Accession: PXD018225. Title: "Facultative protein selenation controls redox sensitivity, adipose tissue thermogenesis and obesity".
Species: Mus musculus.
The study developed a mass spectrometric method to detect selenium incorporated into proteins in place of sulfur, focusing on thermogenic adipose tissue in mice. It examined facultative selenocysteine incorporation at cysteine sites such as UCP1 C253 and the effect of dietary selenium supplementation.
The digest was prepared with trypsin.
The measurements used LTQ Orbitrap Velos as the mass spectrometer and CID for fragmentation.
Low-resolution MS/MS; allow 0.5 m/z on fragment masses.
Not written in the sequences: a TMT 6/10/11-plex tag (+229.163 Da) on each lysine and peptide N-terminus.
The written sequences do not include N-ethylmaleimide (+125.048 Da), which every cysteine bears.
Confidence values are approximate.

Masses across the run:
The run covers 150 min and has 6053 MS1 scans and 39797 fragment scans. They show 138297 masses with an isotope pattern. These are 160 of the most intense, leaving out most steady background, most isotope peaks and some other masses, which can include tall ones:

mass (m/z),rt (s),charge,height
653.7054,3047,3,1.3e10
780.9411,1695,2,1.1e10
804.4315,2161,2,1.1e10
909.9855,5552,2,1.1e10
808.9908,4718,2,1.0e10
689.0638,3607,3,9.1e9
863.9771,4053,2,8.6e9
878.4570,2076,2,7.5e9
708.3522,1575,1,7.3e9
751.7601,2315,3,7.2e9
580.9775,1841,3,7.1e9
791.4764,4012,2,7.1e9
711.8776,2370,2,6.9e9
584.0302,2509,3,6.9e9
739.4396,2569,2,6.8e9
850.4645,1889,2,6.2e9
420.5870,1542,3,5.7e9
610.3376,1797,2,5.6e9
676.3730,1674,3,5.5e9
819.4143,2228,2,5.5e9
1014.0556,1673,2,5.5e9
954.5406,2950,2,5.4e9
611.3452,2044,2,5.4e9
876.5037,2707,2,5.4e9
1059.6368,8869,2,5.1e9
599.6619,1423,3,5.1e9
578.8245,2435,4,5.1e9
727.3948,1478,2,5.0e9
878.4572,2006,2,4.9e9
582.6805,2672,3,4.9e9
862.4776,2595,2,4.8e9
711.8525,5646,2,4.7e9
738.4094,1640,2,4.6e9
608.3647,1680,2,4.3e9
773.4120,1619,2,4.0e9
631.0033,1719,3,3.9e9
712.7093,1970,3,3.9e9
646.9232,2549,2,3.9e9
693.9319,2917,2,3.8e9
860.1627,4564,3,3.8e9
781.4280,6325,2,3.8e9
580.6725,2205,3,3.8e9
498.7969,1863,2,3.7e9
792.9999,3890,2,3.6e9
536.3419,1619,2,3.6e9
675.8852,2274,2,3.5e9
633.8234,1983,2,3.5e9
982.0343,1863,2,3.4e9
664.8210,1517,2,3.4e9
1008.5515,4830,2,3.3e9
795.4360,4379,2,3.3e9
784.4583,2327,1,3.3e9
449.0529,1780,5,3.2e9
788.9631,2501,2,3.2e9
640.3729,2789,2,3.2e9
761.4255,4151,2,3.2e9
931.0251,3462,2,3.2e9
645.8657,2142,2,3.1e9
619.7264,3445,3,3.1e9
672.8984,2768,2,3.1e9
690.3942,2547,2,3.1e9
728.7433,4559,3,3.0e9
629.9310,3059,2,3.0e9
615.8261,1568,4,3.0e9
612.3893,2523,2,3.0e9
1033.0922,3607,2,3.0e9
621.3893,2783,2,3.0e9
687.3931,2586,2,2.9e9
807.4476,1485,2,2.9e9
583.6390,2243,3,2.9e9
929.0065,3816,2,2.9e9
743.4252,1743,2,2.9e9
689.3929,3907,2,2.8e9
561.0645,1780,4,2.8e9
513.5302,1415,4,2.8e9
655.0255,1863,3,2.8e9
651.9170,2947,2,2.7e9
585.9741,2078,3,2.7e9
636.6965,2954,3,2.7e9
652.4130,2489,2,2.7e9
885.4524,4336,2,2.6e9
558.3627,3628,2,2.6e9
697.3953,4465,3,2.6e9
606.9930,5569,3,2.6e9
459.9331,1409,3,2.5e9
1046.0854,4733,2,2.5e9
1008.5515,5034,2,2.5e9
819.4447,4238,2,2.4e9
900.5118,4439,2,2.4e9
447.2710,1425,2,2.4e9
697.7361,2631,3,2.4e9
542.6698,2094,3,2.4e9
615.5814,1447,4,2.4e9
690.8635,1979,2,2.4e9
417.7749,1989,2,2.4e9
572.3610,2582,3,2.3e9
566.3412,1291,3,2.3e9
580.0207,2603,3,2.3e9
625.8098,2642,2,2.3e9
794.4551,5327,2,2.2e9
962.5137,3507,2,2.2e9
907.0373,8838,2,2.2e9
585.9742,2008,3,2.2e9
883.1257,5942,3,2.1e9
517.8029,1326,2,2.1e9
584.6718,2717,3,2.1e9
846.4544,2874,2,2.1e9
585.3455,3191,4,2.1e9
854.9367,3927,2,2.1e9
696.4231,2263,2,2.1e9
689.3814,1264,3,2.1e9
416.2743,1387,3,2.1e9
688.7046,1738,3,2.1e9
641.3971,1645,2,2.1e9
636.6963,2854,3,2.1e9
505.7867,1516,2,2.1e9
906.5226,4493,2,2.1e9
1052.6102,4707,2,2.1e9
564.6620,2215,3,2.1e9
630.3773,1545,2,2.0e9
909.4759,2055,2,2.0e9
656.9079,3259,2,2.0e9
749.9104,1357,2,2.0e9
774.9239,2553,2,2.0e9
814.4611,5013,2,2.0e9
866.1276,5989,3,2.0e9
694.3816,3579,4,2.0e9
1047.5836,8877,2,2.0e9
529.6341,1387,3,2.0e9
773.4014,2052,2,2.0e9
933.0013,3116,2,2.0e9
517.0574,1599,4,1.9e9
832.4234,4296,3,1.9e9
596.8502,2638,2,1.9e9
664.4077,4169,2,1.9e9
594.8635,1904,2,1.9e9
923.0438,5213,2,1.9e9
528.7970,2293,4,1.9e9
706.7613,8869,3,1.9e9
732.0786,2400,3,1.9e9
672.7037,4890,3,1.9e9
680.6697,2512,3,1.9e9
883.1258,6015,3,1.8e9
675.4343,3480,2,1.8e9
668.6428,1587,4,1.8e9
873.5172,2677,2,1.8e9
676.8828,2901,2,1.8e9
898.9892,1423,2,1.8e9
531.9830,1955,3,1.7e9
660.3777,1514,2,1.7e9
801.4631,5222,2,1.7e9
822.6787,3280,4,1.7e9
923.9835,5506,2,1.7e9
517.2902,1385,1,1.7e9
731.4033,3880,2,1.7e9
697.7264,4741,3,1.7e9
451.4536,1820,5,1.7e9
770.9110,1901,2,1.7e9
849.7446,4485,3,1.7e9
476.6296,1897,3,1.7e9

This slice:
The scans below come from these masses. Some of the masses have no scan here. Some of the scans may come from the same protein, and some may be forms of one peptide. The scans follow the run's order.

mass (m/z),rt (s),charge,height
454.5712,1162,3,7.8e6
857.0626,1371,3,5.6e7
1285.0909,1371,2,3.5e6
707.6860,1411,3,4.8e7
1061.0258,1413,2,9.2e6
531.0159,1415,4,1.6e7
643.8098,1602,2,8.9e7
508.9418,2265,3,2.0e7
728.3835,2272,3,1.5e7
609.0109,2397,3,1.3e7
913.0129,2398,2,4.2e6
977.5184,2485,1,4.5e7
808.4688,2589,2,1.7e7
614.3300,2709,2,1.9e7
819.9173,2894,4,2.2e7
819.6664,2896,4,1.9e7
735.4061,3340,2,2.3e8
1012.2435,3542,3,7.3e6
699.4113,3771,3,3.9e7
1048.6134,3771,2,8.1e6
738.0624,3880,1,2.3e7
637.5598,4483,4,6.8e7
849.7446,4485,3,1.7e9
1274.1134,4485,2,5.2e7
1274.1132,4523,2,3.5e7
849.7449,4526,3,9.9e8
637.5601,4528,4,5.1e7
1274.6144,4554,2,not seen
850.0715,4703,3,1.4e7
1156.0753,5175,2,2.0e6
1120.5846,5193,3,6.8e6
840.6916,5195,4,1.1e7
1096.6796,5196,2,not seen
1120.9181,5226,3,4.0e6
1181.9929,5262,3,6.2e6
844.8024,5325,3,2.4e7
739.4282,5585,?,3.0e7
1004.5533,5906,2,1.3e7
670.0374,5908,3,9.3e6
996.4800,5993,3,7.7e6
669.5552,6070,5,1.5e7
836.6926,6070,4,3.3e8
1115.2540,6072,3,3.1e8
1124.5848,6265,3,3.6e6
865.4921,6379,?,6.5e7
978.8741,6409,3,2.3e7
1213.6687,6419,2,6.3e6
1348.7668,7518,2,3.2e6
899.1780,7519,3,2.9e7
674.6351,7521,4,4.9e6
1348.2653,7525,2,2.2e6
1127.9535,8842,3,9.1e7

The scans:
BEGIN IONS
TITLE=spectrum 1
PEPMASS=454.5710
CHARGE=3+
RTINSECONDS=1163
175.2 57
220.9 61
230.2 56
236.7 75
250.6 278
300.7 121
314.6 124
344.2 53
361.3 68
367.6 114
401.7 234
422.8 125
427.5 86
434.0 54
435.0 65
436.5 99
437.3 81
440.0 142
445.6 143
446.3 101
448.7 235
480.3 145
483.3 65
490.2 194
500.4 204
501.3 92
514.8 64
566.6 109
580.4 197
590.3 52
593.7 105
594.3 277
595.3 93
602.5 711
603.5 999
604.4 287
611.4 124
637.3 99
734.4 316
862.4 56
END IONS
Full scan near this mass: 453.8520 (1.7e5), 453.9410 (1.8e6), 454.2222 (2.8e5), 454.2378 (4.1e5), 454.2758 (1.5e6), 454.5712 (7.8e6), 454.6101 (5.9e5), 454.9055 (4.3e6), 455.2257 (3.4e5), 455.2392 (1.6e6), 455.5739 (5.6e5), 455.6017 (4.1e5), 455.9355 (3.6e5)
Peptide matches:
1. NRQPFSCR | 0.99
Source protein: Very long chain fatty acid elongase 5 (Elovl5, Q8BHI7)
Fragment matches: y1 +R 175.2, y3 +SC 490.2, y4 +F 637.3, y5 +P 734.4, y5++ 367.6, y6 +Q 862.4, b1 +N 344.2, b2 +R 500.4, b2++ 250.6, b3++ +Q 314.6, b6++ +PFS 480.3, b7++ +C 594.3, y6-H2O++ 422.8, b2-NH3 483.3, b3-NH3 611.4, precursor-H2O+++ 448.7, b2 iso1 501.3

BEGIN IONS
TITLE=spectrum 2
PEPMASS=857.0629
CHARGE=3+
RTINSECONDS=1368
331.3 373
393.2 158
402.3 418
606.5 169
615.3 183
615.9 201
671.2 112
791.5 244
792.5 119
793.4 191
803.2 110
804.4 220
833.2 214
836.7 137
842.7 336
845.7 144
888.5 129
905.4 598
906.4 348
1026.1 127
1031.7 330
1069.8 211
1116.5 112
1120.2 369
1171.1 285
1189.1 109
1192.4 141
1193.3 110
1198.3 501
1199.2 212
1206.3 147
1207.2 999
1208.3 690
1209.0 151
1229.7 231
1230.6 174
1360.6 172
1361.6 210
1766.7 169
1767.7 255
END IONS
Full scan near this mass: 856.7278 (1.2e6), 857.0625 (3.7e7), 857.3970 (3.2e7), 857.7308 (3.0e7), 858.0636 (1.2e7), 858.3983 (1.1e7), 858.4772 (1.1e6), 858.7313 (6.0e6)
Peptide matches:
1. TTSSANNPNLMYQDECDRR | 0.99
Source protein: Probable ATP-dependent RNA helicase DDX17 (Ddx17, Q501J6)
Fragment matches: y5++ 402.3, y9++ 671.2, y12++ +PNL 833.2, y16++ 1026.1, y17++ +S 1069.8, b6 791.5, b7 +N 905.4, b9 +PN 1116.5, b10 +L 1229.7, b10++ 615.3, b11 +M 1360.6, b18++ 1198.3, b7-NH3 888.5, b18-H2O++ 1189.1, y2 or b1 331.3, b10-H2O++ or b4 606.5, y18++ or b17++ 1120.2, b6 iso1 792.5, b7 iso1 906.4, b10 iso1 1230.6

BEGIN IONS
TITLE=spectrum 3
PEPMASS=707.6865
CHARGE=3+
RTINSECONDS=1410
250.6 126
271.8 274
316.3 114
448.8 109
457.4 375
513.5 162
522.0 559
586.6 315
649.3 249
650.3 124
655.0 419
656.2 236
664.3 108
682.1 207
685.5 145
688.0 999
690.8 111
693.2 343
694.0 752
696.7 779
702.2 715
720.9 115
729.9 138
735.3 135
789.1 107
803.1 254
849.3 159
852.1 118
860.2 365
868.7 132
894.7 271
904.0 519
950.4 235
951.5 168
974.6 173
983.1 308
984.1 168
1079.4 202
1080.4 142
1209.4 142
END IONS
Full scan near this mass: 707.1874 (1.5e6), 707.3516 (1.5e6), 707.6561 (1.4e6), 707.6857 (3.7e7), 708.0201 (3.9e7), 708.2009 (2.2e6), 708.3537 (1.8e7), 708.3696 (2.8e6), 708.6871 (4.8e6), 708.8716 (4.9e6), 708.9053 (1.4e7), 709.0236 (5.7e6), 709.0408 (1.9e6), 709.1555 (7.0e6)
Peptide matches:
1. RRELEEETNAFNCR | 0.99
Source protein: Septin-8 (Septin8, Q8CHH9)
Fragment matches: y4 664.3, y5 +A 735.3, y6 +N 849.3, y7 +T 950.4, y8 +E 1079.4, y13++ 868.7, b2++ +RR 271.8, b5++ +ELE 457.4, b6++ +E 522.0, b7++ +E 586.6, b9++ +TN 694.0, b11++ +AF 803.1, b12++ +N 860.2, y7 iso1 951.5, y8 iso1 1080.4

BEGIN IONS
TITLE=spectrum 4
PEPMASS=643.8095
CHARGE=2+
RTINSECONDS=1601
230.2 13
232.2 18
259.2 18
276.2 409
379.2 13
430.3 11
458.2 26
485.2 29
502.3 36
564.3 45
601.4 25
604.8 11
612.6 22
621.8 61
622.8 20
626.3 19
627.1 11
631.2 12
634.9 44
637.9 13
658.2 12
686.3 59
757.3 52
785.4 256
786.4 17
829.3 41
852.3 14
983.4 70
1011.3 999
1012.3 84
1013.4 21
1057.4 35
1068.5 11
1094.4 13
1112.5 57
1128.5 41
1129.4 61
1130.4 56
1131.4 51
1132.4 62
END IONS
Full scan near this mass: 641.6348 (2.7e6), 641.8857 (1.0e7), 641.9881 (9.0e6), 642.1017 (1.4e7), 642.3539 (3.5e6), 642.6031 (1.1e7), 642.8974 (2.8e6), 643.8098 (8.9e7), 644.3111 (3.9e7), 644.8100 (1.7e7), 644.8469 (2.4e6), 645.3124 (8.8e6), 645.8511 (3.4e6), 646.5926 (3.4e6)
Peptide matches:
1. CCVPETR | 0.99
Source protein: Neurolysin, mitochondrial (Nln, Q91YP2) (or a close relative)
Fragment matches: y2 +TR 276.2, y4 +PE 502.3, y5 +V 601.4, y6 +C 829.3, b1 +C 458.2, b2 +C 686.3, b3 +V 785.4, b5 +PE 1011.3, b6 +T 1112.5, y4-NH3 485.2, a3 757.3, a5 983.4, precursor-H2O++ 634.9, b3 iso1 786.4, b5 iso1 1012.3

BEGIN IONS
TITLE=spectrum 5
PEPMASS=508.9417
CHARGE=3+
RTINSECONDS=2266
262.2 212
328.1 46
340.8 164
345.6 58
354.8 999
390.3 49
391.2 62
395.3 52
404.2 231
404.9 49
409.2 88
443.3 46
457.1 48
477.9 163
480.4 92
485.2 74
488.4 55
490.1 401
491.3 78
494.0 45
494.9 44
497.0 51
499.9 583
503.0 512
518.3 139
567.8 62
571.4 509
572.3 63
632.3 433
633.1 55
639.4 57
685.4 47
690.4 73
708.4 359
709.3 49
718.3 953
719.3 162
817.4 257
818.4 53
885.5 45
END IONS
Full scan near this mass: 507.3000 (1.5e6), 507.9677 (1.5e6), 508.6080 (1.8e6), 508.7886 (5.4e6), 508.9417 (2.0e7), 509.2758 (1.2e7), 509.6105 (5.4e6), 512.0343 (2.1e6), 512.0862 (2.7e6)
Peptide matches:
1. LLDHVCVESR | 0.99
Source protein: GH3 domain-containing protein (Ghdc, Q99J23)
Fragment matches: y2 +SR 262.2, y3 +E 391.2, y4 +V 490.1, y5 +C 718.3, y6 +V 817.4, y6++ 409.2, y7++ +H 477.9, b3 +LLD 571.4, b4 +H 708.4, b4++ 354.8, b5++ +V 404.2, b6++ +C 518.3, b7++ +V 567.8, b8++ +E 632.3, b4-H2O 690.4, precursor-H2O+++ 503.0, y4 iso1 491.3, b3 iso1 572.3, b4 iso1 709.3, y5 iso1 719.3, y6 iso1 818.4

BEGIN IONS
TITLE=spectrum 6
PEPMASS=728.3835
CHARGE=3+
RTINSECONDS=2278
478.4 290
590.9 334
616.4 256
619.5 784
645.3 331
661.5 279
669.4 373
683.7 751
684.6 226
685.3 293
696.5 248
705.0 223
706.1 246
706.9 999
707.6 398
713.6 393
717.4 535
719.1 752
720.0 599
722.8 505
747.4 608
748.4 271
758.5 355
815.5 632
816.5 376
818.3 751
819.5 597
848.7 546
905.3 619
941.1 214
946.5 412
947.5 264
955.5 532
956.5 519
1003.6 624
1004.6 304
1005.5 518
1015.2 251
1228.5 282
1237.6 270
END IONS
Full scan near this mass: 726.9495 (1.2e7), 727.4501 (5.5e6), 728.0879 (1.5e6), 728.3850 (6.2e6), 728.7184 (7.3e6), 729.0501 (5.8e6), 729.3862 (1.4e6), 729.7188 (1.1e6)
Peptide matches:
1. VASSALGMGPQHAMQIAER | 0.99
Source protein: DNA topoisomerase 3-beta-1 (Top3b, Q9Z321)
Fragment matches: y5 616.4, y6 +M 747.4, y7 +A 818.3, y8 +H 955.5, y8++ 478.4, y10++ +PQ 590.9, y11 +G 1237.6, y11++ 619.5, y13++ +GM 713.6, b5 645.3, b6 +L 758.5, b7 +G 815.5, b8 +M 946.5, b9 +G 1003.6, b12++ +PQH 683.7, b13++ +A 719.1, b16++ +MQI 905.3, b15++ or y16++ 848.7, precursor-H2O+++ 722.8, y6 iso1 748.4, b7 iso1 816.5, b8 iso1 947.5, b9 iso1 1004.6

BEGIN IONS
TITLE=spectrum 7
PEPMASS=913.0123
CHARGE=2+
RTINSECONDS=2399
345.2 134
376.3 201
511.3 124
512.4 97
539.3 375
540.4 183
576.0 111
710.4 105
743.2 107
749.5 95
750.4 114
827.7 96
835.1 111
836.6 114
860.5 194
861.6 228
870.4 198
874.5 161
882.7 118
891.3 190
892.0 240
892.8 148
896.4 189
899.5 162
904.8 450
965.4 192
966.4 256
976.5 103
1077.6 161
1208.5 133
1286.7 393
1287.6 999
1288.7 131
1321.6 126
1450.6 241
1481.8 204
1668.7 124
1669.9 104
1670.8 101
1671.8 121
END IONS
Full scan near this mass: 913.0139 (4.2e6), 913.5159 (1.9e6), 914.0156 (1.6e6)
Peptide matches:
1. DGHPITDELLEK | 0.90
Source protein: Neurolysin, mitochondrial (Nln, Q91YP2)
Fragment matches: y1 +K 376.3, y5 860.5, y9 1286.7, b1 +D 345.2, b3 +GH 539.3, b5 +PI 749.5, b7 +TD 965.4, a3 511.3

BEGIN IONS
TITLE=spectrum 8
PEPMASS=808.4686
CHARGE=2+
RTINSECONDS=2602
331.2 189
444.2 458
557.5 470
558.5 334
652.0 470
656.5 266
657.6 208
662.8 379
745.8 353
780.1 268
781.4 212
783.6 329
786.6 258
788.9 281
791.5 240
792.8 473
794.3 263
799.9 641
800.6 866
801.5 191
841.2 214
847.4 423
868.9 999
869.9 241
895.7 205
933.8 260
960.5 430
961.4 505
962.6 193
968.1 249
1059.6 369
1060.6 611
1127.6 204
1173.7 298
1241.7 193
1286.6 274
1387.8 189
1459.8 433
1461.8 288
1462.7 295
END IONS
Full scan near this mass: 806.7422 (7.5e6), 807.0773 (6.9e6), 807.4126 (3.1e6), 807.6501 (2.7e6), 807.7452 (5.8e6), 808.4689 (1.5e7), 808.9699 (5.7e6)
Peptide matches:
1. TLLVNCQNK | 0.98
Source protein: TBC1 domain family member 15 (Tbc1d15, Q9CXF4)
Fragment matches: y5 960.5, y6 +V 1059.6, b1 +T 331.2, b3 +LL 557.5, b4 +V 656.5, precursor-H2O++ 799.9

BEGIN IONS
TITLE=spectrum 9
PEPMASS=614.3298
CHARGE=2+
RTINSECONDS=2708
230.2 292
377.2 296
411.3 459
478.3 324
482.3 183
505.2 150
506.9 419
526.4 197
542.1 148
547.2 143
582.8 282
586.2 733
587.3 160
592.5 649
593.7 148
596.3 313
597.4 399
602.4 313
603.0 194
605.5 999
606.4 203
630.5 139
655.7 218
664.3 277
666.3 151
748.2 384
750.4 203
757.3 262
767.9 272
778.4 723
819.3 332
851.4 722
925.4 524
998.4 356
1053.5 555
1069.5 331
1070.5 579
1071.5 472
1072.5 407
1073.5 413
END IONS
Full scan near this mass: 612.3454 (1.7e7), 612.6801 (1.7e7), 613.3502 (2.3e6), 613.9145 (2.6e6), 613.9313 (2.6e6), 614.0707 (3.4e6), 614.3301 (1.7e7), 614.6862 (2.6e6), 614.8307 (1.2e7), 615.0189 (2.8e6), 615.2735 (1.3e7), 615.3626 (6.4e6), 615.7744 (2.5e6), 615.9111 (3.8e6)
Peptide matches:
1. FTWNFQR | 0.99
Source protein: Piezo-type mechanosensitive ion channel component 1 (Piezo1, E2JF22)
Fragment matches: y5 750.4, y6 +T 851.4, b1 +F 377.2, b2 +T 478.3, b3 +W 664.3, b4 +N 778.4, b5 +F 925.4, b6 +Q 1053.5, y4-NH3 547.2, precursor-H2O++ 605.5

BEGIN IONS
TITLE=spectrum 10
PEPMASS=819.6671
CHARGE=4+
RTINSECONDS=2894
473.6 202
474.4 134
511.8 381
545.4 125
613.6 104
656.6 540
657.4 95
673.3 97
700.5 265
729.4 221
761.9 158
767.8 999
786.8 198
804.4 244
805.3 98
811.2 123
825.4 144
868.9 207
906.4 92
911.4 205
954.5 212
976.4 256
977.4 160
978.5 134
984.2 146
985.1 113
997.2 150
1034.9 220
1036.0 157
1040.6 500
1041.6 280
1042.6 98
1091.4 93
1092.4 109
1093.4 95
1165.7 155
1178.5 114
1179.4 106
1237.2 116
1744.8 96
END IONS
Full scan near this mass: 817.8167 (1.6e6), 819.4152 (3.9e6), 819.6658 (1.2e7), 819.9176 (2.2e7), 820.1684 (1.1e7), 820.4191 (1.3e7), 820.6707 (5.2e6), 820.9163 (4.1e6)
Peptide matches:
1. LMKDNKDTFGEMSDGDMQEQLR | 0.99
Source protein: Matrix-remodeling-associated protein 7 (Mxra7, Q9CZH7)
Fragment matches: y4 545.4, y5 +Q 673.3, y6 +M 804.4, y8 +GD 976.4, y9 +D 1091.4, y10 +S 1178.5, y18++ 1165.7, b7+++ 511.8, b11++ 984.2, b11+++ 656.6, b13+++ +MS 729.4, b14+++ +D 767.8, b15+++ +G 786.8, b18+++ +DMQ 911.4, b19+++ +E 954.5, b20+++ +Q 997.2, b21+++ +L 1034.9, b12-H2O++ 1040.6, b12+++ or b6-H2O++ 700.5, y6 iso1 805.3, y8 iso1 977.4

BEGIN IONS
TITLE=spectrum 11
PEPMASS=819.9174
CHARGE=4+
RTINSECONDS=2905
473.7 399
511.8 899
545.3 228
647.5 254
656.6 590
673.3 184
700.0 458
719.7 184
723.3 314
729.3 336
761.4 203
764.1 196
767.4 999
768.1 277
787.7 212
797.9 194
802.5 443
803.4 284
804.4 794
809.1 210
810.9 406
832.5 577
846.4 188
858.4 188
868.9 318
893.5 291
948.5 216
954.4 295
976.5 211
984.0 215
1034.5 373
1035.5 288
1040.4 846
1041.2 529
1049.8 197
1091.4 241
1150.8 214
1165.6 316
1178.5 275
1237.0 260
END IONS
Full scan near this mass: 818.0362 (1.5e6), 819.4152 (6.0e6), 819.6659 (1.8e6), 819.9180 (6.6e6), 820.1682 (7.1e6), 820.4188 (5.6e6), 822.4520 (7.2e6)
Peptide matches:
1. LMKDNKDTFGEMSDGDMQEQLR selected as M+1 | 0.98
Source protein: Matrix-remodeling-associated protein 7 (Mxra7, Q9CZH7)
Fragment matches: y4 545.3, y5 +Q 673.3, y6 +M 804.4, y8 +GD 976.5, y9 +D 1091.4, y10 +S 1178.5, y12++ +EM 719.7, y18++ 1165.6, b11++ 984.0, b11+++ 656.6, b12++ +M 1049.8, b13+++ +S 729.3, b14++ +D 1150.8, b16++ +GD 1237.0, b19+++ +MQE 954.4, b21+++ +QL 1034.5, b7++ or b14+++ 767.4

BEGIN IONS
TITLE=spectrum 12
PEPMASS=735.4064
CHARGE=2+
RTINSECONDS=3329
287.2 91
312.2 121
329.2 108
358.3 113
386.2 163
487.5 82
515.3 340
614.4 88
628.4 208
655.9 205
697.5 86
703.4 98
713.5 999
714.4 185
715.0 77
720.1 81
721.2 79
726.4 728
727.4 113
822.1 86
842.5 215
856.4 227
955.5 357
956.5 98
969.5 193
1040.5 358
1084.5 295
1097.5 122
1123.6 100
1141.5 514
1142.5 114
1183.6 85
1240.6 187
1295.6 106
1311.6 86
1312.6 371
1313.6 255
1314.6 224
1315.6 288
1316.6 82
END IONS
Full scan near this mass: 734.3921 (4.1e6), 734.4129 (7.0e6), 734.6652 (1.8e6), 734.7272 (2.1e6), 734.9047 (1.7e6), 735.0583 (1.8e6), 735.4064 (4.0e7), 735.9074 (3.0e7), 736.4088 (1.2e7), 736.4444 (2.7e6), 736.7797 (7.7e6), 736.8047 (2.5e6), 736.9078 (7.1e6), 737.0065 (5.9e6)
Peptide matches:
1. GVEICIATPGR | 0.99
Source protein: Probable ATP-dependent RNA helicase DDX17 (Ddx17, Q501J6) (or a close relative)
Fragment matches: y3 +PGR 329.2, y6 +IAT 614.4, y7 +C 842.5, y8 +I 955.5, y9 +E 1084.5, y10 +V 1183.6, b1 +G 287.2, b2 +V 386.2, b3 +E 515.3, b4 +I 628.4, b5 +C 856.4, b6 +I 969.5, b7 +A 1040.5, b8 +T 1141.5, b10 +PG 1295.6, y3-NH3 312.2, b8-H2O 1123.6, a2 358.3, precursor-H2O++ 726.4, y8 iso1 956.5, b8 iso1 1142.5

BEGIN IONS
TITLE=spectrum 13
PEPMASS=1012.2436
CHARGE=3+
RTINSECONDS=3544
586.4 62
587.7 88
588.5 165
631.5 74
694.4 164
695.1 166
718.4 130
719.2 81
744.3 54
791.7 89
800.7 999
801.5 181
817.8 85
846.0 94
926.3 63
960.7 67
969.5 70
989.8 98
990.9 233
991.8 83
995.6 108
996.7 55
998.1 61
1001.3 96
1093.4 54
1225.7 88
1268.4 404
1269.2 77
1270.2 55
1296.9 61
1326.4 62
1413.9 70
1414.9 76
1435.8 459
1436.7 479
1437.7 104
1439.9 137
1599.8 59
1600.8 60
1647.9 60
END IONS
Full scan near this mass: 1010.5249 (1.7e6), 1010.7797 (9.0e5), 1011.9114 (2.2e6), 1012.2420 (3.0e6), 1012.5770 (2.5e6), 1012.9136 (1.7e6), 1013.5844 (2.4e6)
Peptide matches:
1. LQDTYKLDPDTISRGELPGTK | 0.90
Source protein: Prolyl 4-hydroxylase subunit alpha-2 (P4ha2, Q60716)
Fragment matches: y4 631.5, y5 +L 744.3, y9++ 587.7, y11++ +TI 694.4, y13 +PD 1599.8, y13++ 800.7, y16++ +KLD 1093.4, b3 +LQD 586.4, b8 1435.8, b8++ 718.4, b10 +PD 1647.9, y13-H2O++ or y13-NH3++ 791.7, b8 iso1 1436.7, y13 iso1 1600.8

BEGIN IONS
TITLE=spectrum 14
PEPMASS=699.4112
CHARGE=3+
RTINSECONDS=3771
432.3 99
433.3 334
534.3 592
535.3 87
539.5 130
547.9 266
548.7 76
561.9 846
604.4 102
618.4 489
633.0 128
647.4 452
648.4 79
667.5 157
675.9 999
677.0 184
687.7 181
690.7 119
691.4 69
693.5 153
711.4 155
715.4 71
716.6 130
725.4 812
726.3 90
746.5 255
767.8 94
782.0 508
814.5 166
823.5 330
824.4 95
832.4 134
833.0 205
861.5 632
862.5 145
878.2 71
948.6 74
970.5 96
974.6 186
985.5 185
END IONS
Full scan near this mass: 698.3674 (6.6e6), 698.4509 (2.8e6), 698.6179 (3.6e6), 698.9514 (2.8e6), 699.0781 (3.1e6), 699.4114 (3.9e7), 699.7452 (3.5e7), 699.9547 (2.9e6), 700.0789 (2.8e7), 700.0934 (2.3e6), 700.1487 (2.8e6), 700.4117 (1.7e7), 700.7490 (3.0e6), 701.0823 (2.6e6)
Peptide matches:
1. SDIGLVGNHIDVLTGK | 0.99
Source protein: ER degradation-enhancing alpha-mannosidase-like protein 2 (Edem2, Q8BJT9)
Fragment matches: y2 +GK 433.3, y3 +T 534.3, y4 +L 647.4, y5 +V 746.5, y6 +D 861.5, y7 +I 974.6, y11++ 691.4, b2 +SD 432.3, b5 +IGL 715.4, b6 +V 814.5, b8 +GN 985.5, b9++ +H 561.9, b10++ +I 618.4, b11++ +D 675.9, b12++ +V 725.4, b13++ +L 782.0, b14++ +T 832.4, y9-H2O++ 604.4, y10-H2O++ 633.0, b12-H2O++ 716.6, b14-H2O++ 823.5, precursor-H2O+++ 693.5, y3 iso1 535.3, y4 iso1 648.4, y6 iso1 862.5

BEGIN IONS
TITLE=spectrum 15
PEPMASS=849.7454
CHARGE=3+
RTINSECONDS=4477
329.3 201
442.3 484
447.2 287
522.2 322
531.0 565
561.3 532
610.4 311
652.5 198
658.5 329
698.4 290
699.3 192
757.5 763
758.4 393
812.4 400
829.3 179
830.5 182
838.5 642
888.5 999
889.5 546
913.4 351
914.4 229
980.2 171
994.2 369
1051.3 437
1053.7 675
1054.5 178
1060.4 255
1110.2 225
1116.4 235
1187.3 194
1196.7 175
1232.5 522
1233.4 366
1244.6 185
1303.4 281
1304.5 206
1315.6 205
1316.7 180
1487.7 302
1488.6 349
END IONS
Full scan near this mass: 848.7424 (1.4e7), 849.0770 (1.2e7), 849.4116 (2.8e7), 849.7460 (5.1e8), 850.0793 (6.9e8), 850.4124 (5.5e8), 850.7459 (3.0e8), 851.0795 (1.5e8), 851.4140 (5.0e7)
Peptide matches:
1. VIPAFMCQAGDFTNHNGTGGR | 0.99
Source protein: Peptidyl-prolyl cis-trans isomerase F, mitochondrial (Ppif, Q99KR7)
Fragment matches: y5 447.2, y6 +N 561.3, y7 +H 698.4, y8 +N 812.4, y9 +T 913.4, y10 +F 1060.4, y10++ 531.0, y12 +GD 1232.5, y13 +A 1303.4, y13++ 652.5, y15++ +CQ 830.5, y19++ 1053.7, y20++ +I 1110.2, b1 +V 329.3, b2 +I 442.3, b4 +PA 610.4, b5 +F 757.5, b6 +M 888.5, b7 +C 1116.4, b8 +Q 1244.6, b9 +A 1315.6, b11 +GD 1487.7, b15++ 994.2, b16++ +N 1051.3, b20++ 1187.3, b5 iso1 758.4, b6 iso1 889.5, y9 iso1 914.4, y12 iso1 1233.4, y13 iso1 1304.5, b9 iso1 1316.7, b11 iso1 1488.6

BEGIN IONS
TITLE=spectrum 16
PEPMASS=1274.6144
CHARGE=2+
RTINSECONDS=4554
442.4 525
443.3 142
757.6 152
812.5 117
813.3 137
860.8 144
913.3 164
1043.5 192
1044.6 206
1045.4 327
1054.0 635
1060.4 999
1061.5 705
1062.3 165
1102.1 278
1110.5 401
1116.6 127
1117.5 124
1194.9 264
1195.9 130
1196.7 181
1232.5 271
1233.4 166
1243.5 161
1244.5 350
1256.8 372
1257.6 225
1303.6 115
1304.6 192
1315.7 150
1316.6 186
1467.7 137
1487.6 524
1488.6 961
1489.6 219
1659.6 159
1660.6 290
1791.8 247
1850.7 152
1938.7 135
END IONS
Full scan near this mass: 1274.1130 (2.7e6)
Peptide matches:
1. VIPAFMCQAGDFTNHNGTGGR selected as M+1 | 0.85
2. VIPAFMCQAGDFTNHN[Deamidated]GTGGR | 0.05
Source protein: Peptidyl-prolyl cis-trans isomerase F, mitochondrial (Ppif, Q99KR7)
Fragment matches for the leading candidate: y9 913.3, y10 +F 1060.4, y12 +GD 1232.5, y13 +A 1303.6, y15 +CQ 1659.6, y20++ 1110.5, b2 +VI 442.4, b5 +PAF 757.6, b7 +MC 1116.6, b8 +Q 1244.5, b9 +A 1315.7, b11 +GD 1487.6, y10-NH3 1043.5, y19-H2O++ 1044.6, b2 iso1 443.3, y10 iso1 1061.5, y12 iso1 1233.4

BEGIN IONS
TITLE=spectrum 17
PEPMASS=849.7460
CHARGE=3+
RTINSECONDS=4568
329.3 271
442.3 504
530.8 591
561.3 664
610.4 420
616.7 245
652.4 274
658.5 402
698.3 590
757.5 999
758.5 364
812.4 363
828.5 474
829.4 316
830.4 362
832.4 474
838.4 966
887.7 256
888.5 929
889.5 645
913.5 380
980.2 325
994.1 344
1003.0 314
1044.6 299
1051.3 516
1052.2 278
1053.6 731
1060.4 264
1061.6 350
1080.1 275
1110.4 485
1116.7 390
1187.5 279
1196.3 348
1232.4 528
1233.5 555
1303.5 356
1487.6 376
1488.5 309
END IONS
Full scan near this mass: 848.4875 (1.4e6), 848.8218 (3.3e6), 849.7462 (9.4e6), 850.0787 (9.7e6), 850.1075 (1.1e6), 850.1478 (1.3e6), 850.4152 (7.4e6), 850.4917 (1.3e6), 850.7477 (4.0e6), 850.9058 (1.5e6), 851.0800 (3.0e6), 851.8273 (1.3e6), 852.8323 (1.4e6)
The same precursor as scan 15, but 2 min later. Shared peaks include that scan's y10, y10++, y12, y13, y13++, y15++, y19++ and y20++.
Peptide matches:
1. VIPAFMCQAGDFTNHNGTGGR | 0.99
Source protein: Peptidyl-prolyl cis-trans isomerase F, mitochondrial (Ppif, Q99KR7)
Fragment matches: y6 561.3, y7 +H 698.3, y8 +N 812.4, y9 +T 913.5, y10 +F 1060.4, y10++ 530.8, y12 +GD 1232.4, y12++ 616.7, y13 +A 1303.5, y13++ 652.4, y15++ +CQ 830.4, y19++ 1053.6, y20++ +I 1110.4, b1 +V 329.3, b2 +I 442.3, b4 +PA 610.4, b5 +F 757.5, b6 +M 888.5, b7 +C 1116.7, b11 1487.6, b15++ 994.1, b16++ +N 1051.3, b20++ 1187.5, y16-NH3++ 887.7, y19-H2O++ 1044.6, b5 iso1 758.5, b6 iso1 889.5, b11 iso1 1488.5

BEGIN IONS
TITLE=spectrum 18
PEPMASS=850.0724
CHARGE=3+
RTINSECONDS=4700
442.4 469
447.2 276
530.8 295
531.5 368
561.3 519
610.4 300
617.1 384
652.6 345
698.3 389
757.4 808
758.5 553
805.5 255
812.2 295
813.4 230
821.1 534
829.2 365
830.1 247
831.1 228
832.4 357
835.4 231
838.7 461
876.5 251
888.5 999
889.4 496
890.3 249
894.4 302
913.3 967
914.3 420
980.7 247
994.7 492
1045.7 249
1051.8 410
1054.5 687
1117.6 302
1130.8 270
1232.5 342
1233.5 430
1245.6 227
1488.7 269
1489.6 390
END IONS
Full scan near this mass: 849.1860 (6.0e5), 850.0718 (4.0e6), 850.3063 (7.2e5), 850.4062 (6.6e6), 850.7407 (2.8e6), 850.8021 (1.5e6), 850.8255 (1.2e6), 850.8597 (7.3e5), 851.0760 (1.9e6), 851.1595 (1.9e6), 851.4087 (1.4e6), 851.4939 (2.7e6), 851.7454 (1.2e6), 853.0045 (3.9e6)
Against scan 17, the neutral mass is about 0.98 Da heavier. The peaks in common include scan 17's y6, y7, y8, y9, y10++, y12, y12++ and y13++.
Peptide matches:
1. VIPAFMCQ[Deamidated]AGDFTNHNGTGGR | 0.75
2. VIPAFMCQAGDFTN[Deamidated]HNGTGGR | 0.05
3. anything else | 0.20
Source protein: Peptidyl-prolyl cis-trans isomerase F, mitochondrial (Ppif, Q99KR7)
Fragment matches for the leading candidate: y5 447.2, y6 +N 561.3, y7 +H 698.3, y8 +N 812.2, y9 +T 913.3, y10++ +F 530.8, y12 +GD 1232.5, y12++ 617.1, y13++ +A 652.6, b2 +VI 442.4, b4 +PA 610.4, b5 +F 757.4, b6 +M 888.5, b8 +CQ[Deamidated] 1245.6, b11 +AGD 1488.7, b15++ 994.7, b16++ +N 1051.8, b18++ +GT 1130.8, b6 iso1 889.4, y9 iso1 914.3

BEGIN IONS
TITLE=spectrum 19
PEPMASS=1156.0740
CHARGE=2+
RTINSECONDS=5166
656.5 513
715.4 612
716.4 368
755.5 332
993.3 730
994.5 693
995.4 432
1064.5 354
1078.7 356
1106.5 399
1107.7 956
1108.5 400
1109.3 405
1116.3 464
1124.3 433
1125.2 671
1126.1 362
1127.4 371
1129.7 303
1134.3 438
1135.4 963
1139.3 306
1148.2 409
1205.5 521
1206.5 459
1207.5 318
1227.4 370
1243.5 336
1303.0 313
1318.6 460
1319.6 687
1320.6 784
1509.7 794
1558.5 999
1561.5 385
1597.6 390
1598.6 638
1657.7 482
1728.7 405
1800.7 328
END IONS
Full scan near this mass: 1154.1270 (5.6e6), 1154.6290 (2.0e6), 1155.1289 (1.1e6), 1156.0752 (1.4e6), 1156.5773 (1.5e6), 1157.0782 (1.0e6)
Peptide matches:
1. VALSDYDLVLAEDEEMNR | 0.50
2. anything else | 0.50
Source protein: Guanine nucleotide-binding protein G(i) subunit alpha-3 (Gnai3, Q9DC51) (or a close relative), if the peptide is right
Fragment matches: y10 1205.5, y11 +L 1318.6, b5 715.4, y8 or b7 993.3, y9 or b8 1106.5, b5 iso1 716.4, y10 iso1 1206.5

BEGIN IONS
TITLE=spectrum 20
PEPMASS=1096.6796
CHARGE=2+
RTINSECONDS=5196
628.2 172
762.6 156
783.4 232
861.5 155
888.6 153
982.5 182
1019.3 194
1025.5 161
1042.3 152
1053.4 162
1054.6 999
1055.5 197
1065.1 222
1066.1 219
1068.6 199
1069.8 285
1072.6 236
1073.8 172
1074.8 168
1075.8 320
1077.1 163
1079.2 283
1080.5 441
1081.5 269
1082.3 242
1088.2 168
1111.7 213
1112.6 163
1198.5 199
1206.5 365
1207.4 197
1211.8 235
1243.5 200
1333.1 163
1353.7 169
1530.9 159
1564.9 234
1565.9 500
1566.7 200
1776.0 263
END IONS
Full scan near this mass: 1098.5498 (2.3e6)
Peptide matches:
1. STPLPSGLVHLVVVTSK | 0.90
Source protein: Uncharacterized protein KIAA2013 (Kiaa2013, Q91X21)
Fragment matches: y5 762.6, y6 +V 861.5, y8 +HL 1111.7, y13 1564.9, b4 628.2, b8 982.5, y8 iso1 1112.6

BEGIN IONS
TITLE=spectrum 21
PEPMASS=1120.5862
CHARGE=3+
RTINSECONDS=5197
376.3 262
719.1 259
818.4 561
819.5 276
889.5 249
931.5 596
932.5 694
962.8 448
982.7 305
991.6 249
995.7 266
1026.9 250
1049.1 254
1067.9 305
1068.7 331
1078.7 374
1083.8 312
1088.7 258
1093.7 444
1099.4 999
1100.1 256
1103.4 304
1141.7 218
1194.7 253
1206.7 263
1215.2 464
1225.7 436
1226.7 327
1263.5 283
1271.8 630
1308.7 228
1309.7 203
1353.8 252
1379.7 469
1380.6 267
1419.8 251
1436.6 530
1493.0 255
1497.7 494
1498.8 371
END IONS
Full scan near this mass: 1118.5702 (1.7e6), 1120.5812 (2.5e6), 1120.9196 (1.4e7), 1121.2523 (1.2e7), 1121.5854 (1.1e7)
Peptide matches:
1. HVGPGVLSM[Oxidation]ANAGPNTNGSQFFICTIK | 0.90
Source protein: Peptidyl-prolyl cis-trans isomerase F, mitochondrial (Ppif, Q99KR7)
Fragment matches: y1 +K 376.3, y4 +CTI 818.4, y5 +I 931.5, y6 +F 1078.7, y7 +F 1225.7, y8 +Q 1353.8, y14++ 962.8, y16++ +AG 1026.9, y17++ +N 1083.8, b7 889.5, b10 +SM[Oxidation]A 1194.7, b11 +N 1308.7, b12 +A 1379.7, b13++ +G 719.1, b20++ 1067.9, b21++ +F 1141.7, b22++ +F 1215.2, b23++ +I 1271.8, b26++ +CTI 1493.0, b25++ or b13 1436.6, y10 or y26++ 1497.7, y4 iso1 819.5, y7 iso1 1226.7, b11 iso1 1309.7, b12 iso1 1380.6

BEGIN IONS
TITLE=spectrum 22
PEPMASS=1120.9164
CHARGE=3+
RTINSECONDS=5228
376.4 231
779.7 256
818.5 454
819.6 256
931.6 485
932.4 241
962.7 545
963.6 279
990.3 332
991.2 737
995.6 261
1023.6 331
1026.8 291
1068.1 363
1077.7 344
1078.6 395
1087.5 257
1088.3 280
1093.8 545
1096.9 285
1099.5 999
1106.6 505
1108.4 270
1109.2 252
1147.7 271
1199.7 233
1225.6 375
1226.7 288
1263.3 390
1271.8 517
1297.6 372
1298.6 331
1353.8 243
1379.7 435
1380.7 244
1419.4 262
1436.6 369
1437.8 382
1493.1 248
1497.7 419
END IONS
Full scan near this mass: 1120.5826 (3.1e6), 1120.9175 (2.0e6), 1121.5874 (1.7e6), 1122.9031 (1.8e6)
Peptide matches:
1. HVGPGVLSM[Oxidation]AN[Deamidated]AGPNTNGSQFFICTIK | 0.40
2. HVGPGVLSM[Oxidation]ANAGPNTN[Deamidated]GSQFFICTIK | 0.30
3. HVGP[Oxidation]GVLSMANAGPN[Deamidated]TNGSQFFICTIK | 0.05
4. anything else | 0.25
Source protein: Peptidyl-prolyl cis-trans isomerase F, mitochondrial (Ppif, Q99KR7), if the peptide is right
Fragment matches for the leading candidate: y1 +K 376.4, y4 +CTI 818.5, y5 +I 931.6, y6 +F 1078.6, y7 +F 1225.6, y8 +Q 1353.8, y14++ 962.7, y15++ +G 991.2, y16++ +A 1026.8, b13 1437.8, b25++ 1436.6, b26++ +I 1493.1, b19-H2O++ 995.6, b23-H2O++ 1263.3, y10 or y26++ 1497.7, y4 iso1 819.6, y7 iso1 1226.7

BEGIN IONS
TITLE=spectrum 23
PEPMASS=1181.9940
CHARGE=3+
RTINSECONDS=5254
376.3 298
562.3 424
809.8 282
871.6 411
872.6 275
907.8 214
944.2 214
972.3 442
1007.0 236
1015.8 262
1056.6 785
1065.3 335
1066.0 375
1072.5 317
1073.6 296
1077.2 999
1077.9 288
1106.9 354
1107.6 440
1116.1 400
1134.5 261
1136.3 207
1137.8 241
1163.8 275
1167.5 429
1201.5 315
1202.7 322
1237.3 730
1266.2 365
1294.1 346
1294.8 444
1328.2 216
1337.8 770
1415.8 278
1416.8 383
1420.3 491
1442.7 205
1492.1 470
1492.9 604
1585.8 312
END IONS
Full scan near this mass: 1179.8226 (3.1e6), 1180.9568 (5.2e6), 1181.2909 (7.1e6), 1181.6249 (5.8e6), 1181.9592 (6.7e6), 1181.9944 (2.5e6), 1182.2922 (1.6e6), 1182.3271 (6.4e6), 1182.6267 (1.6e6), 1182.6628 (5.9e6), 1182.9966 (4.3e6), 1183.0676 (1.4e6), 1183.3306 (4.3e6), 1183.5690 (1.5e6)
Peptide matches:
1. KTDLSEQVSNGPVESVTLENSPLVWK | 0.99
Source protein: Striatin-4 (Strn4, P58404)
Fragment matches: y1 +K 376.3, y2 +W 562.3, y5 +PLV 871.6, y7 +NS 1072.5, y8 +E 1201.5, y10 +TL 1415.8, b11++ 809.8, b13++ +PV 907.8, b14++ +E 972.3, b15++ +S 1015.8, b16++ +V 1065.3, b17++ +T 1116.1, b20++ +LEN 1294.1, b23++ +SPL 1442.7, b24++ +V 1492.1, b21-H2O++ 1328.2, b15-H2O++ or b15-NH3++ 1007.0, y5 iso1 872.6

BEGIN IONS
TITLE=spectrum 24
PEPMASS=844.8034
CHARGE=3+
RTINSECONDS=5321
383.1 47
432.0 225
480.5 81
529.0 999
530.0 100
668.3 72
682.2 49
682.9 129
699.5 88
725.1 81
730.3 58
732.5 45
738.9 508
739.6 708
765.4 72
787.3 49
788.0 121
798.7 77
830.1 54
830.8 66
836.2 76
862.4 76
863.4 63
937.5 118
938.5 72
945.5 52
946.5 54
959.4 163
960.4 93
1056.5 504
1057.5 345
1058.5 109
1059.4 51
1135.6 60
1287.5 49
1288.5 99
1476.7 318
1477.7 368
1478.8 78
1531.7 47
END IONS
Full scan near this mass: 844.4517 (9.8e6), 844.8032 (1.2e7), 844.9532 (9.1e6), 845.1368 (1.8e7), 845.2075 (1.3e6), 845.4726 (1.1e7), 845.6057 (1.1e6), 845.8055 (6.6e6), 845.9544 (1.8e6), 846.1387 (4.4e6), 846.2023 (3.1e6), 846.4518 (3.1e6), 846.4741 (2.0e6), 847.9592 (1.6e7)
Peptide matches:
1. VHNPFLPTPMLPPPPPPPMAR | 0.90
Source protein: Nuclear factor 1 A-type (Nfia, Q02780)
Fragment matches: y6 668.3, y7 +P 765.4, y7++ 383.1, y8 +P 862.4, y8++ 432.0, y9 +P 959.4, y9++ 480.5, y10 +P 1056.5, y10++ 529.0, y13++ +PML 699.5, y15++ +PT 798.7, b6 937.5, b8 +PT 1135.6, b10++ +PM 682.9, b11 +L 1476.7, b11++ 738.9, b12++ +P 787.3, b13++ +P 836.2, b6 iso1 938.5, y9 iso1 960.4, y10 iso1 1057.5

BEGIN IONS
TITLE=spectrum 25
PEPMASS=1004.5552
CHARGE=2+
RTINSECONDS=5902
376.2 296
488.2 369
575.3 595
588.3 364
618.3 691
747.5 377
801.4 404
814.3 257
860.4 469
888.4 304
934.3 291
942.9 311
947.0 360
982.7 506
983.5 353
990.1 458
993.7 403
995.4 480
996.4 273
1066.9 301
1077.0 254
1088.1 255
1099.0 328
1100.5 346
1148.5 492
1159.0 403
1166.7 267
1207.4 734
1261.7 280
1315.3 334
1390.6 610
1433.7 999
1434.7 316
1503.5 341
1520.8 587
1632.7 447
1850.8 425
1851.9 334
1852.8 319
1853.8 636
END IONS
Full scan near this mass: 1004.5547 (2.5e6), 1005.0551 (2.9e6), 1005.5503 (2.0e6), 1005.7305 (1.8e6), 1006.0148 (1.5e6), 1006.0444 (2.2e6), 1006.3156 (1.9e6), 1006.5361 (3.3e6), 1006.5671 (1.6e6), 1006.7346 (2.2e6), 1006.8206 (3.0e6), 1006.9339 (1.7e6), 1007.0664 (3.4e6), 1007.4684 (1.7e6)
Peptide matches:
1. EESPESLFLELEK | 0.99
Source protein: Protein virilizer homolog (Virma, A2AIV2)
Fragment matches: y1 +K 376.2, y3 +LE 618.3, y4 +E 747.5, y5 +L 860.4, y8 +SLF 1207.4, y10 +PE 1433.7, y11 +S 1520.8, b2 +EE 488.2, b3 +S 575.3, b5 +PE 801.4, b6 +S 888.4, b8 +LF 1148.5, b9 +L 1261.7, b10 +E 1390.6, b12 +LE 1632.7, precursor-H2O++ 995.4, y10 iso1 1434.7

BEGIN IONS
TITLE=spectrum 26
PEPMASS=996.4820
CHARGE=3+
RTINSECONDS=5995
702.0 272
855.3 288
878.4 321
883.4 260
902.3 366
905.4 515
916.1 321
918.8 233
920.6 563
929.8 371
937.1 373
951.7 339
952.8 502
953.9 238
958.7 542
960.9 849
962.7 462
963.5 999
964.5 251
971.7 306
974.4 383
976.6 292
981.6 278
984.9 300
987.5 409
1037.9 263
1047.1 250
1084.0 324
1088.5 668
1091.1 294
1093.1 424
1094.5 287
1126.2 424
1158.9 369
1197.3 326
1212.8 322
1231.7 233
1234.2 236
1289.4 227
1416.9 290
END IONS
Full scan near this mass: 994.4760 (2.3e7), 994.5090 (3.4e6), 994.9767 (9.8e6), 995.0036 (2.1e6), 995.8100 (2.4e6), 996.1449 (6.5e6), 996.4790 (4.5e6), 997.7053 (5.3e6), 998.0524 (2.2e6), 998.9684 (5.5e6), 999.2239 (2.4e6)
Peptide matches: not identified

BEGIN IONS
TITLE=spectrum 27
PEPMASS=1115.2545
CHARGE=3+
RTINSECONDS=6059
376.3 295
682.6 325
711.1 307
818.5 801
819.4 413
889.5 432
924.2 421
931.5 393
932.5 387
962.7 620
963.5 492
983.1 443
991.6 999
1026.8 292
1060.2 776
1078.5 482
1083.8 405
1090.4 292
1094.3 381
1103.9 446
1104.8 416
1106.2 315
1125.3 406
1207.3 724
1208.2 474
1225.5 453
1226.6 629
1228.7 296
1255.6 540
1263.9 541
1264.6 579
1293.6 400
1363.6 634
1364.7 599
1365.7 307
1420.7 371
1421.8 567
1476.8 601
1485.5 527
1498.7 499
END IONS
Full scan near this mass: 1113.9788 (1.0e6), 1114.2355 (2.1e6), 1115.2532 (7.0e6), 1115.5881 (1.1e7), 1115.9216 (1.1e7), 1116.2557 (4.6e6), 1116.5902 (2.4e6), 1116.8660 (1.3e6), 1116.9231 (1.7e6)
Against scan 21, this peptide measures about 16.00 Da lighter. Recurring here: scan 21's y1, y4, y5, y6, y7, y14++, y16++ and y17++. Shifted by that mass, divided by the ion's charge: scan 21's b12 to 1363.6, b13++ to 711.1, b20++ to 1060.2, b22++ to 1207.3, b23++ to 1263.9.
Peptide matches:
1. HVGPGVLSMANAGPNTNGSQFFICTIK | 0.90
Source protein: Peptidyl-prolyl cis-trans isomerase F, mitochondrial (Ppif, Q99KR7)
Fragment matches: y1 +K 376.3, y4 +CTI 818.5, y5 +I 931.5, y6 +F 1078.5, y7 +F 1225.5, y14++ 962.7, y16++ +AG 1026.8, y17++ +N 1083.8, b7 889.5, b12 1363.6, b12++ 682.6, b13 +G 1420.7, b13++ 711.1, b17++ 924.2, b20++ +GSQ 1060.2, b22++ +FF 1207.3, b23++ +I 1263.9, b9-NH3 1090.4, y4 iso1 819.4, b12 iso1 1364.7

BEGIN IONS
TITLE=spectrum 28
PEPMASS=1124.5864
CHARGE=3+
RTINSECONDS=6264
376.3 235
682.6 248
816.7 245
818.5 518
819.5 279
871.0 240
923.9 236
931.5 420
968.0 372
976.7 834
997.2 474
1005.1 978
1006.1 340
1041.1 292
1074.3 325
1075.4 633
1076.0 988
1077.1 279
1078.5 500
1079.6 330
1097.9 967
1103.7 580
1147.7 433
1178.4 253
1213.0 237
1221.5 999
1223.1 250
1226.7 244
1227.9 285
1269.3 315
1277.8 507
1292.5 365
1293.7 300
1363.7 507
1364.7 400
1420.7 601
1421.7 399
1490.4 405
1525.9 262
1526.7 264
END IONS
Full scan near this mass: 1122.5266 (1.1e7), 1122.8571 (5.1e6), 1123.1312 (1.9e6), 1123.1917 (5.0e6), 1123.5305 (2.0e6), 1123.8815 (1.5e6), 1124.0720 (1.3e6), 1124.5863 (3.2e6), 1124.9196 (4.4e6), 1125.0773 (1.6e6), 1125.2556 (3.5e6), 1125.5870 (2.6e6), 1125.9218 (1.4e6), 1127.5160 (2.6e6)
Peptide matches:
1. HVGPGVLSMANAGPNTNGS[Formyl]QFFICTIK | 0.35
2. anything else | 0.65
Source protein: Peptidyl-prolyl cis-trans isomerase F, mitochondrial (Ppif, Q99KR7), if the peptide is right
Fragment matches: y1 +K 376.3, y4 +CTI 818.5, y5 +I 931.5, y6 +F 1078.5, y10 1525.9, y12++ +TN 871.0, y15++ +GPN 1005.1, y17++ +NA 1097.9, b10 1178.4, b11 +N 1292.5, b12 +A 1363.7, b12++ 682.6, b13 +G 1420.7, b15++ +PN 816.7, b17++ +TN 923.9, b20++ +GS[Formyl]Q 1074.3, b21++ +F 1147.7, b22++ +F 1221.5, b23++ +I 1277.8, y14++ or b8 976.7, y4 iso1 819.5, y6 iso1 1079.6, b11 iso1 1293.7, b12 iso1 1364.7, b13 iso1 1421.7

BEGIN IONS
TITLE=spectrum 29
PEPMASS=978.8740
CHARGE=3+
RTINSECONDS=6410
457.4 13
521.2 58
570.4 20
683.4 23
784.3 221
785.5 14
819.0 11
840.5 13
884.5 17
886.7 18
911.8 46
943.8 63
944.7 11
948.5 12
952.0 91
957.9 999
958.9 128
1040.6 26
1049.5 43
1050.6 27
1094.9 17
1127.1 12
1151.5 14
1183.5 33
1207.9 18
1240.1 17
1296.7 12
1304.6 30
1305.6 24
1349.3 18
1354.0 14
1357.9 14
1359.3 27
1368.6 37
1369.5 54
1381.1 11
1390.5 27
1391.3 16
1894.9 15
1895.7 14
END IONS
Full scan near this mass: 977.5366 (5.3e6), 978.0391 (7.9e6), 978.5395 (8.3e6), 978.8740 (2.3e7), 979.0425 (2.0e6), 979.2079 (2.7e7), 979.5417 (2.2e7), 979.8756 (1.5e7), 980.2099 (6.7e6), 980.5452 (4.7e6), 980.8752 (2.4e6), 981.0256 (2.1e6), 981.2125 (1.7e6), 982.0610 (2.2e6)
Peptide matches:
1. NLILKPGGSLDGM[Oxidation]DMLQNFLQR | 0.85
2. anything else | 0.15
Source protein: Neurolysin, mitochondrial (Nln, Q91YP2)
Fragment matches: y8 1049.5, y11 +GM[Oxidation]D 1368.6, y17 1894.9, y19++ +LK 1183.5, b3 +NLI 570.4, b4 +L 683.4, b5 +K 1040.6, b5++ 521.2, b11++ 784.3, b14++ +GM[Oxidation]D 943.8, y8 iso1 1050.6, y17 iso1 1895.7

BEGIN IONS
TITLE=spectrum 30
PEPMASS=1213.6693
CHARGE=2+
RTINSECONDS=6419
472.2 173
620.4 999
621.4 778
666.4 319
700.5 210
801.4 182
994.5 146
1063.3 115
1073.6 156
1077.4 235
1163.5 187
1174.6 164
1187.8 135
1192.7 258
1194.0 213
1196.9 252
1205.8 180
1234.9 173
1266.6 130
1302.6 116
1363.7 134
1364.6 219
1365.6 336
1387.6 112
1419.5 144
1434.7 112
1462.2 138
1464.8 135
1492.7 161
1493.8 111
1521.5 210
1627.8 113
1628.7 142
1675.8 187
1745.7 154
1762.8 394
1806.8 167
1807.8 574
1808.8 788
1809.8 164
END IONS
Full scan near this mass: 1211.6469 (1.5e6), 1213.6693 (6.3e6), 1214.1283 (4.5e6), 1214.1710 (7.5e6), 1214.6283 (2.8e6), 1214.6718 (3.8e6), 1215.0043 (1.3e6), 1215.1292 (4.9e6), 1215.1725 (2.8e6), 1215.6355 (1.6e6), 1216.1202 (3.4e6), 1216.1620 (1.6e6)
Peptide matches:
1. EIINTYTEAVQTVDPFK | 0.90
Source protein: Pre-mRNA-splicing factor SYF1 (Xab2, Q9DCD2)
Fragment matches: y3 +PFK 620.4, y7 1063.3, b2 +EI 472.2, b10 1363.7, b14 1806.8

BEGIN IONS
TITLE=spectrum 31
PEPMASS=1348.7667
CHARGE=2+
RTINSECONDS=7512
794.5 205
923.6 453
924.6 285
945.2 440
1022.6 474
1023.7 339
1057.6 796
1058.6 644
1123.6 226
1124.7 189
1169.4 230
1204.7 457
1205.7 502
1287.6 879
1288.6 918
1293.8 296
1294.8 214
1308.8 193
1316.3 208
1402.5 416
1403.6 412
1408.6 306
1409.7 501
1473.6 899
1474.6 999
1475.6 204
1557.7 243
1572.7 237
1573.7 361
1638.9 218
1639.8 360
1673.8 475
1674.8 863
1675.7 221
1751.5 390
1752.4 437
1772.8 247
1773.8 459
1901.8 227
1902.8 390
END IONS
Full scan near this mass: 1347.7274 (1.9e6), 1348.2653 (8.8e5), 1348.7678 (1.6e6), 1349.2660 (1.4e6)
Peptide matches:
1. VPAALLEVTVADTEPTQTQTLLR selected as M+1 | 0.90
Source protein: Piezo-type mechanosensitive ion channel component 1 (Piezo1, E2JF22)
Fragment matches: y9 1057.6, y11 +TE 1287.6, y12 +D 1402.5, y13 +A 1473.6, y14 +V 1572.7, y15 +T 1673.8, y16 +V 1772.8, y17 +E 1901.8, b6 794.5, b7 +E 923.6, b8 +V 1022.6, b9 +T 1123.6, b11 +VA 1293.8, b12 +D 1408.6, b14 +TE 1638.9, b10-H2O 1204.7, b7 iso1 924.6, b8 iso1 1023.7, y9 iso1 1058.6, b9 iso1 1124.7, b11 iso1 1294.8, y12 iso1 1403.6, y13 iso1 1474.6

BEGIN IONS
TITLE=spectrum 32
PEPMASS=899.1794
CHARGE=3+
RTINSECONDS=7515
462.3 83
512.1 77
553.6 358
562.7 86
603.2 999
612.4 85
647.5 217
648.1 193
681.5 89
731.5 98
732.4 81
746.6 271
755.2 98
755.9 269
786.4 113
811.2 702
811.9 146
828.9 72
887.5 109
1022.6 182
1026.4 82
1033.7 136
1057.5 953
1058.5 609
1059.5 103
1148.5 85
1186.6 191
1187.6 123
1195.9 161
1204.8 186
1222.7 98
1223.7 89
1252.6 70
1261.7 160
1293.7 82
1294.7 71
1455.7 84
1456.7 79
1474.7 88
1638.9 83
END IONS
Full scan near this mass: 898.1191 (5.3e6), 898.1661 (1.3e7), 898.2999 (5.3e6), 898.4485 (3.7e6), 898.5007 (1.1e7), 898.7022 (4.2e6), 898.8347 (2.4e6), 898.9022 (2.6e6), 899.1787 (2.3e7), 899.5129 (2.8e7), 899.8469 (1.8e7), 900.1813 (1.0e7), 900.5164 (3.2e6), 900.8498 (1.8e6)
Peptide matches:
1. VPAALLEVTVADTEPTQTQTLLR | 0.90
Source protein: Piezo-type mechanosensitive ion channel component 1 (Piezo1, E2JF22)
Fragment matches: y6 731.5, y9 +PTQ 1057.5, y10 +E 1186.6, b5 681.5, b7++ +LE 462.3, b8 +V 1022.6, b8++ 512.1, b10 +TV 1222.7, b11 +A 1293.7, b11++ 647.5, b13++ +DT 755.9, b14 +E 1638.9, b18++ 1033.7, b20++ +QT 1148.5, y5-H2O 612.4, y13-H2O 1455.7, b13-H2O++ 746.6, b14-H2O++ 811.2, b21-H2O++ 1195.9, b21++ or b10-H2O 1204.8, y9 iso1 1058.5, y10 iso1 1187.6, b10 iso1 1223.7, b11 iso1 1294.7, y13-H2O iso1 1456.7

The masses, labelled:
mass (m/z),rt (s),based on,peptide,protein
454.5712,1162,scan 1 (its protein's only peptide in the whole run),NRQPFSCR,Elovl5 (rests on one peptide)
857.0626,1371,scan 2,TTSSANNPNLMYQDECDRR,Ddx17
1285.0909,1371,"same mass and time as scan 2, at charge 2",TTSSANNPNLMYQDECDRR,Ddx17
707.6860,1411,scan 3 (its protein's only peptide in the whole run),RRELEEETNAFNCR,Septin8 (rests on one peptide)
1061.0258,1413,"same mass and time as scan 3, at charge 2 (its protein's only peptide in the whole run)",RRELEEETNAFNCR,Septin8 (rests on one peptide)
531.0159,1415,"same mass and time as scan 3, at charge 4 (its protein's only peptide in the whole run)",RRELEEETNAFNCR,Septin8 (rests on one peptide)
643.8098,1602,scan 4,CCVPETR,Nln (or a close relative)
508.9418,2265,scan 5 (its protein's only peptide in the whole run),LLDHVCVESR,Ghdc (rests on one peptide)
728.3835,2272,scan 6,VASSALGMGPQHAMQIAER,Top3b
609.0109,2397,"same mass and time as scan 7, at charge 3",DGHPITDELLEK,Nln
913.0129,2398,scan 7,DGHPITDELLEK,Nln
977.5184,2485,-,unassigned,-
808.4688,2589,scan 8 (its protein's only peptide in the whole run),TLLVNCQNK,Tbc1d15 (rests on one peptide)
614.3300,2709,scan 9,FTWNFQR,Piezo1
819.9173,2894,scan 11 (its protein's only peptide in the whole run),LMKDNKDTFGEMSDGDMQEQLR selected as M+1,Mxra7 (rests on one peptide)
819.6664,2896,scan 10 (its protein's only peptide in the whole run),LMKDNKDTFGEMSDGDMQEQLR,Mxra7 (rests on one peptide)
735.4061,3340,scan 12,GVEICIATPGR,Ddx17 (or a close relative)
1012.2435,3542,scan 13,LQDTYKLDPDTISRGELPGTK,P4ha2
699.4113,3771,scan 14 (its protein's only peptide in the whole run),SDIGLVGNHIDVLTGK,Edem2 (rests on one peptide)
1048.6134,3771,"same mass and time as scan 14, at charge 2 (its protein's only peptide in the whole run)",SDIGLVGNHIDVLTGK,Edem2 (rests on one peptide)
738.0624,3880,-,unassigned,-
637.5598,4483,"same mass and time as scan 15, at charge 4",VIPAFMCQAGDFTNHNGTGGR,Ppif
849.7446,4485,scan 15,VIPAFMCQAGDFTNHNGTGGR,Ppif
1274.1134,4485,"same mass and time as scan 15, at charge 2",VIPAFMCQAGDFTNHNGTGGR,Ppif
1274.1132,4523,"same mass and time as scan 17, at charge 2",VIPAFMCQAGDFTNHNGTGGR,Ppif
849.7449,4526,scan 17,VIPAFMCQAGDFTNHNGTGGR,Ppif
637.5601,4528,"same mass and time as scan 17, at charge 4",VIPAFMCQAGDFTNHNGTGGR,Ppif
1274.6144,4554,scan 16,VIPAFMCQAGDFTNHNGTGGR selected as M+1,Ppif
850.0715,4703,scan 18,VIPAFMCQ[Deamidated]AGDFTNHNGTGGR (site uncertain),Ppif
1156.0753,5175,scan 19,VALSDYDLVLAEDEEMNR (uncertain),"Gnai3 (or a close relative), if the peptide is right"
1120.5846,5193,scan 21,HVGPGVLSM[Oxidation]ANAGPNTNGSQFFICTIK,Ppif
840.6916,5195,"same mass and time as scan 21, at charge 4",HVGPGVLSM[Oxidation]ANAGPNTNGSQFFICTIK,Ppif
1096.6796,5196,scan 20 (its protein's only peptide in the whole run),STPLPSGLVHLVVVTSK,Kiaa2013 (rests on one peptide)
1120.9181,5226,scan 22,HVGPGVLSM[Oxidation]AN[Deamidated]AGPNTNGSQFFICTIK (only a guess),"Ppif, if the peptide is right"
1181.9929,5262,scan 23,KTDLSEQVSNGPVESVTLENSPLVWK,Strn4
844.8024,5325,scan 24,VHNPFLPTPMLPPPPPPPMAR,Nfia
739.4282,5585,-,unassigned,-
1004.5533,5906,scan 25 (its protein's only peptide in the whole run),EESPESLFLELEK,Virma (rests on one peptide)
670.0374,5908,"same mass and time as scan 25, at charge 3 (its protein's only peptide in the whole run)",EESPESLFLELEK,Virma (rests on one peptide)
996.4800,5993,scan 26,unassigned,-
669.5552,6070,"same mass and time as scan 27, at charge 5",HVGPGVLSMANAGPNTNGSQFFICTIK,Ppif
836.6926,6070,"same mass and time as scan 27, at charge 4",HVGPGVLSMANAGPNTNGSQFFICTIK,Ppif
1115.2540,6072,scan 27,HVGPGVLSMANAGPNTNGSQFFICTIK,Ppif
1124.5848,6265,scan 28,HVGPGVLSMANAGPNTNGS[Formyl]QFFICTIK (only a guess),"Ppif, if the peptide is right"
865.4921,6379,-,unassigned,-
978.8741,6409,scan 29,NLILKPGGSLDGM[Oxidation]DMLQNFLQR,Nln
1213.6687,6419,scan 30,EIINTYTEAVQTVDPFK,Xab2
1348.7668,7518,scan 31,VPAALLEVTVADTEPTQTQTLLR selected as M+1,Piezo1
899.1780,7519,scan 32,VPAALLEVTVADTEPTQTQTLLR,Piezo1
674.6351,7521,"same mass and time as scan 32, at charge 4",VPAALLEVTVADTEPTQTQTLLR,Piezo1
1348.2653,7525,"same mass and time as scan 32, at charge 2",VPAALLEVTVADTEPTQTQTLLR,Piezo1
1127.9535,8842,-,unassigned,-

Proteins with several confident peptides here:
- Scans 2 and 12: 2 peptides of Probable ATP-dependent RNA helicase DDX17 (Ddx17, Q501J6). These scans cover residues 215-225 and 490-508 of its 650 residues. 1 of the peptides could also come from a close relative.
- Scans 4, 7 and 29: 3 peptides of Neurolysin, mitochondrial (Nln, Q91YP2). These scans cover residues 255-261, 551-562 and 667-688 of its 704 residues. 1 of the peptides could also come from a close relative.
- Scans 9, 31 and 32: 2 peptides of Piezo-type mechanosensitive ion channel component 1 (Piezo1, E2JF22). These scans cover residues 550-572 and 2319-2325 of its 2547 residues.
- Scans 15, 16, 17, 18, 21 and 27: 2 peptides of Peptidyl-prolyl cis-trans isomerase F, mitochondrial (Ppif, Q99KR7). These scans cover residues 97-117 and 133-159 of its 206 residues. Scans 22 and 28 may belong here too.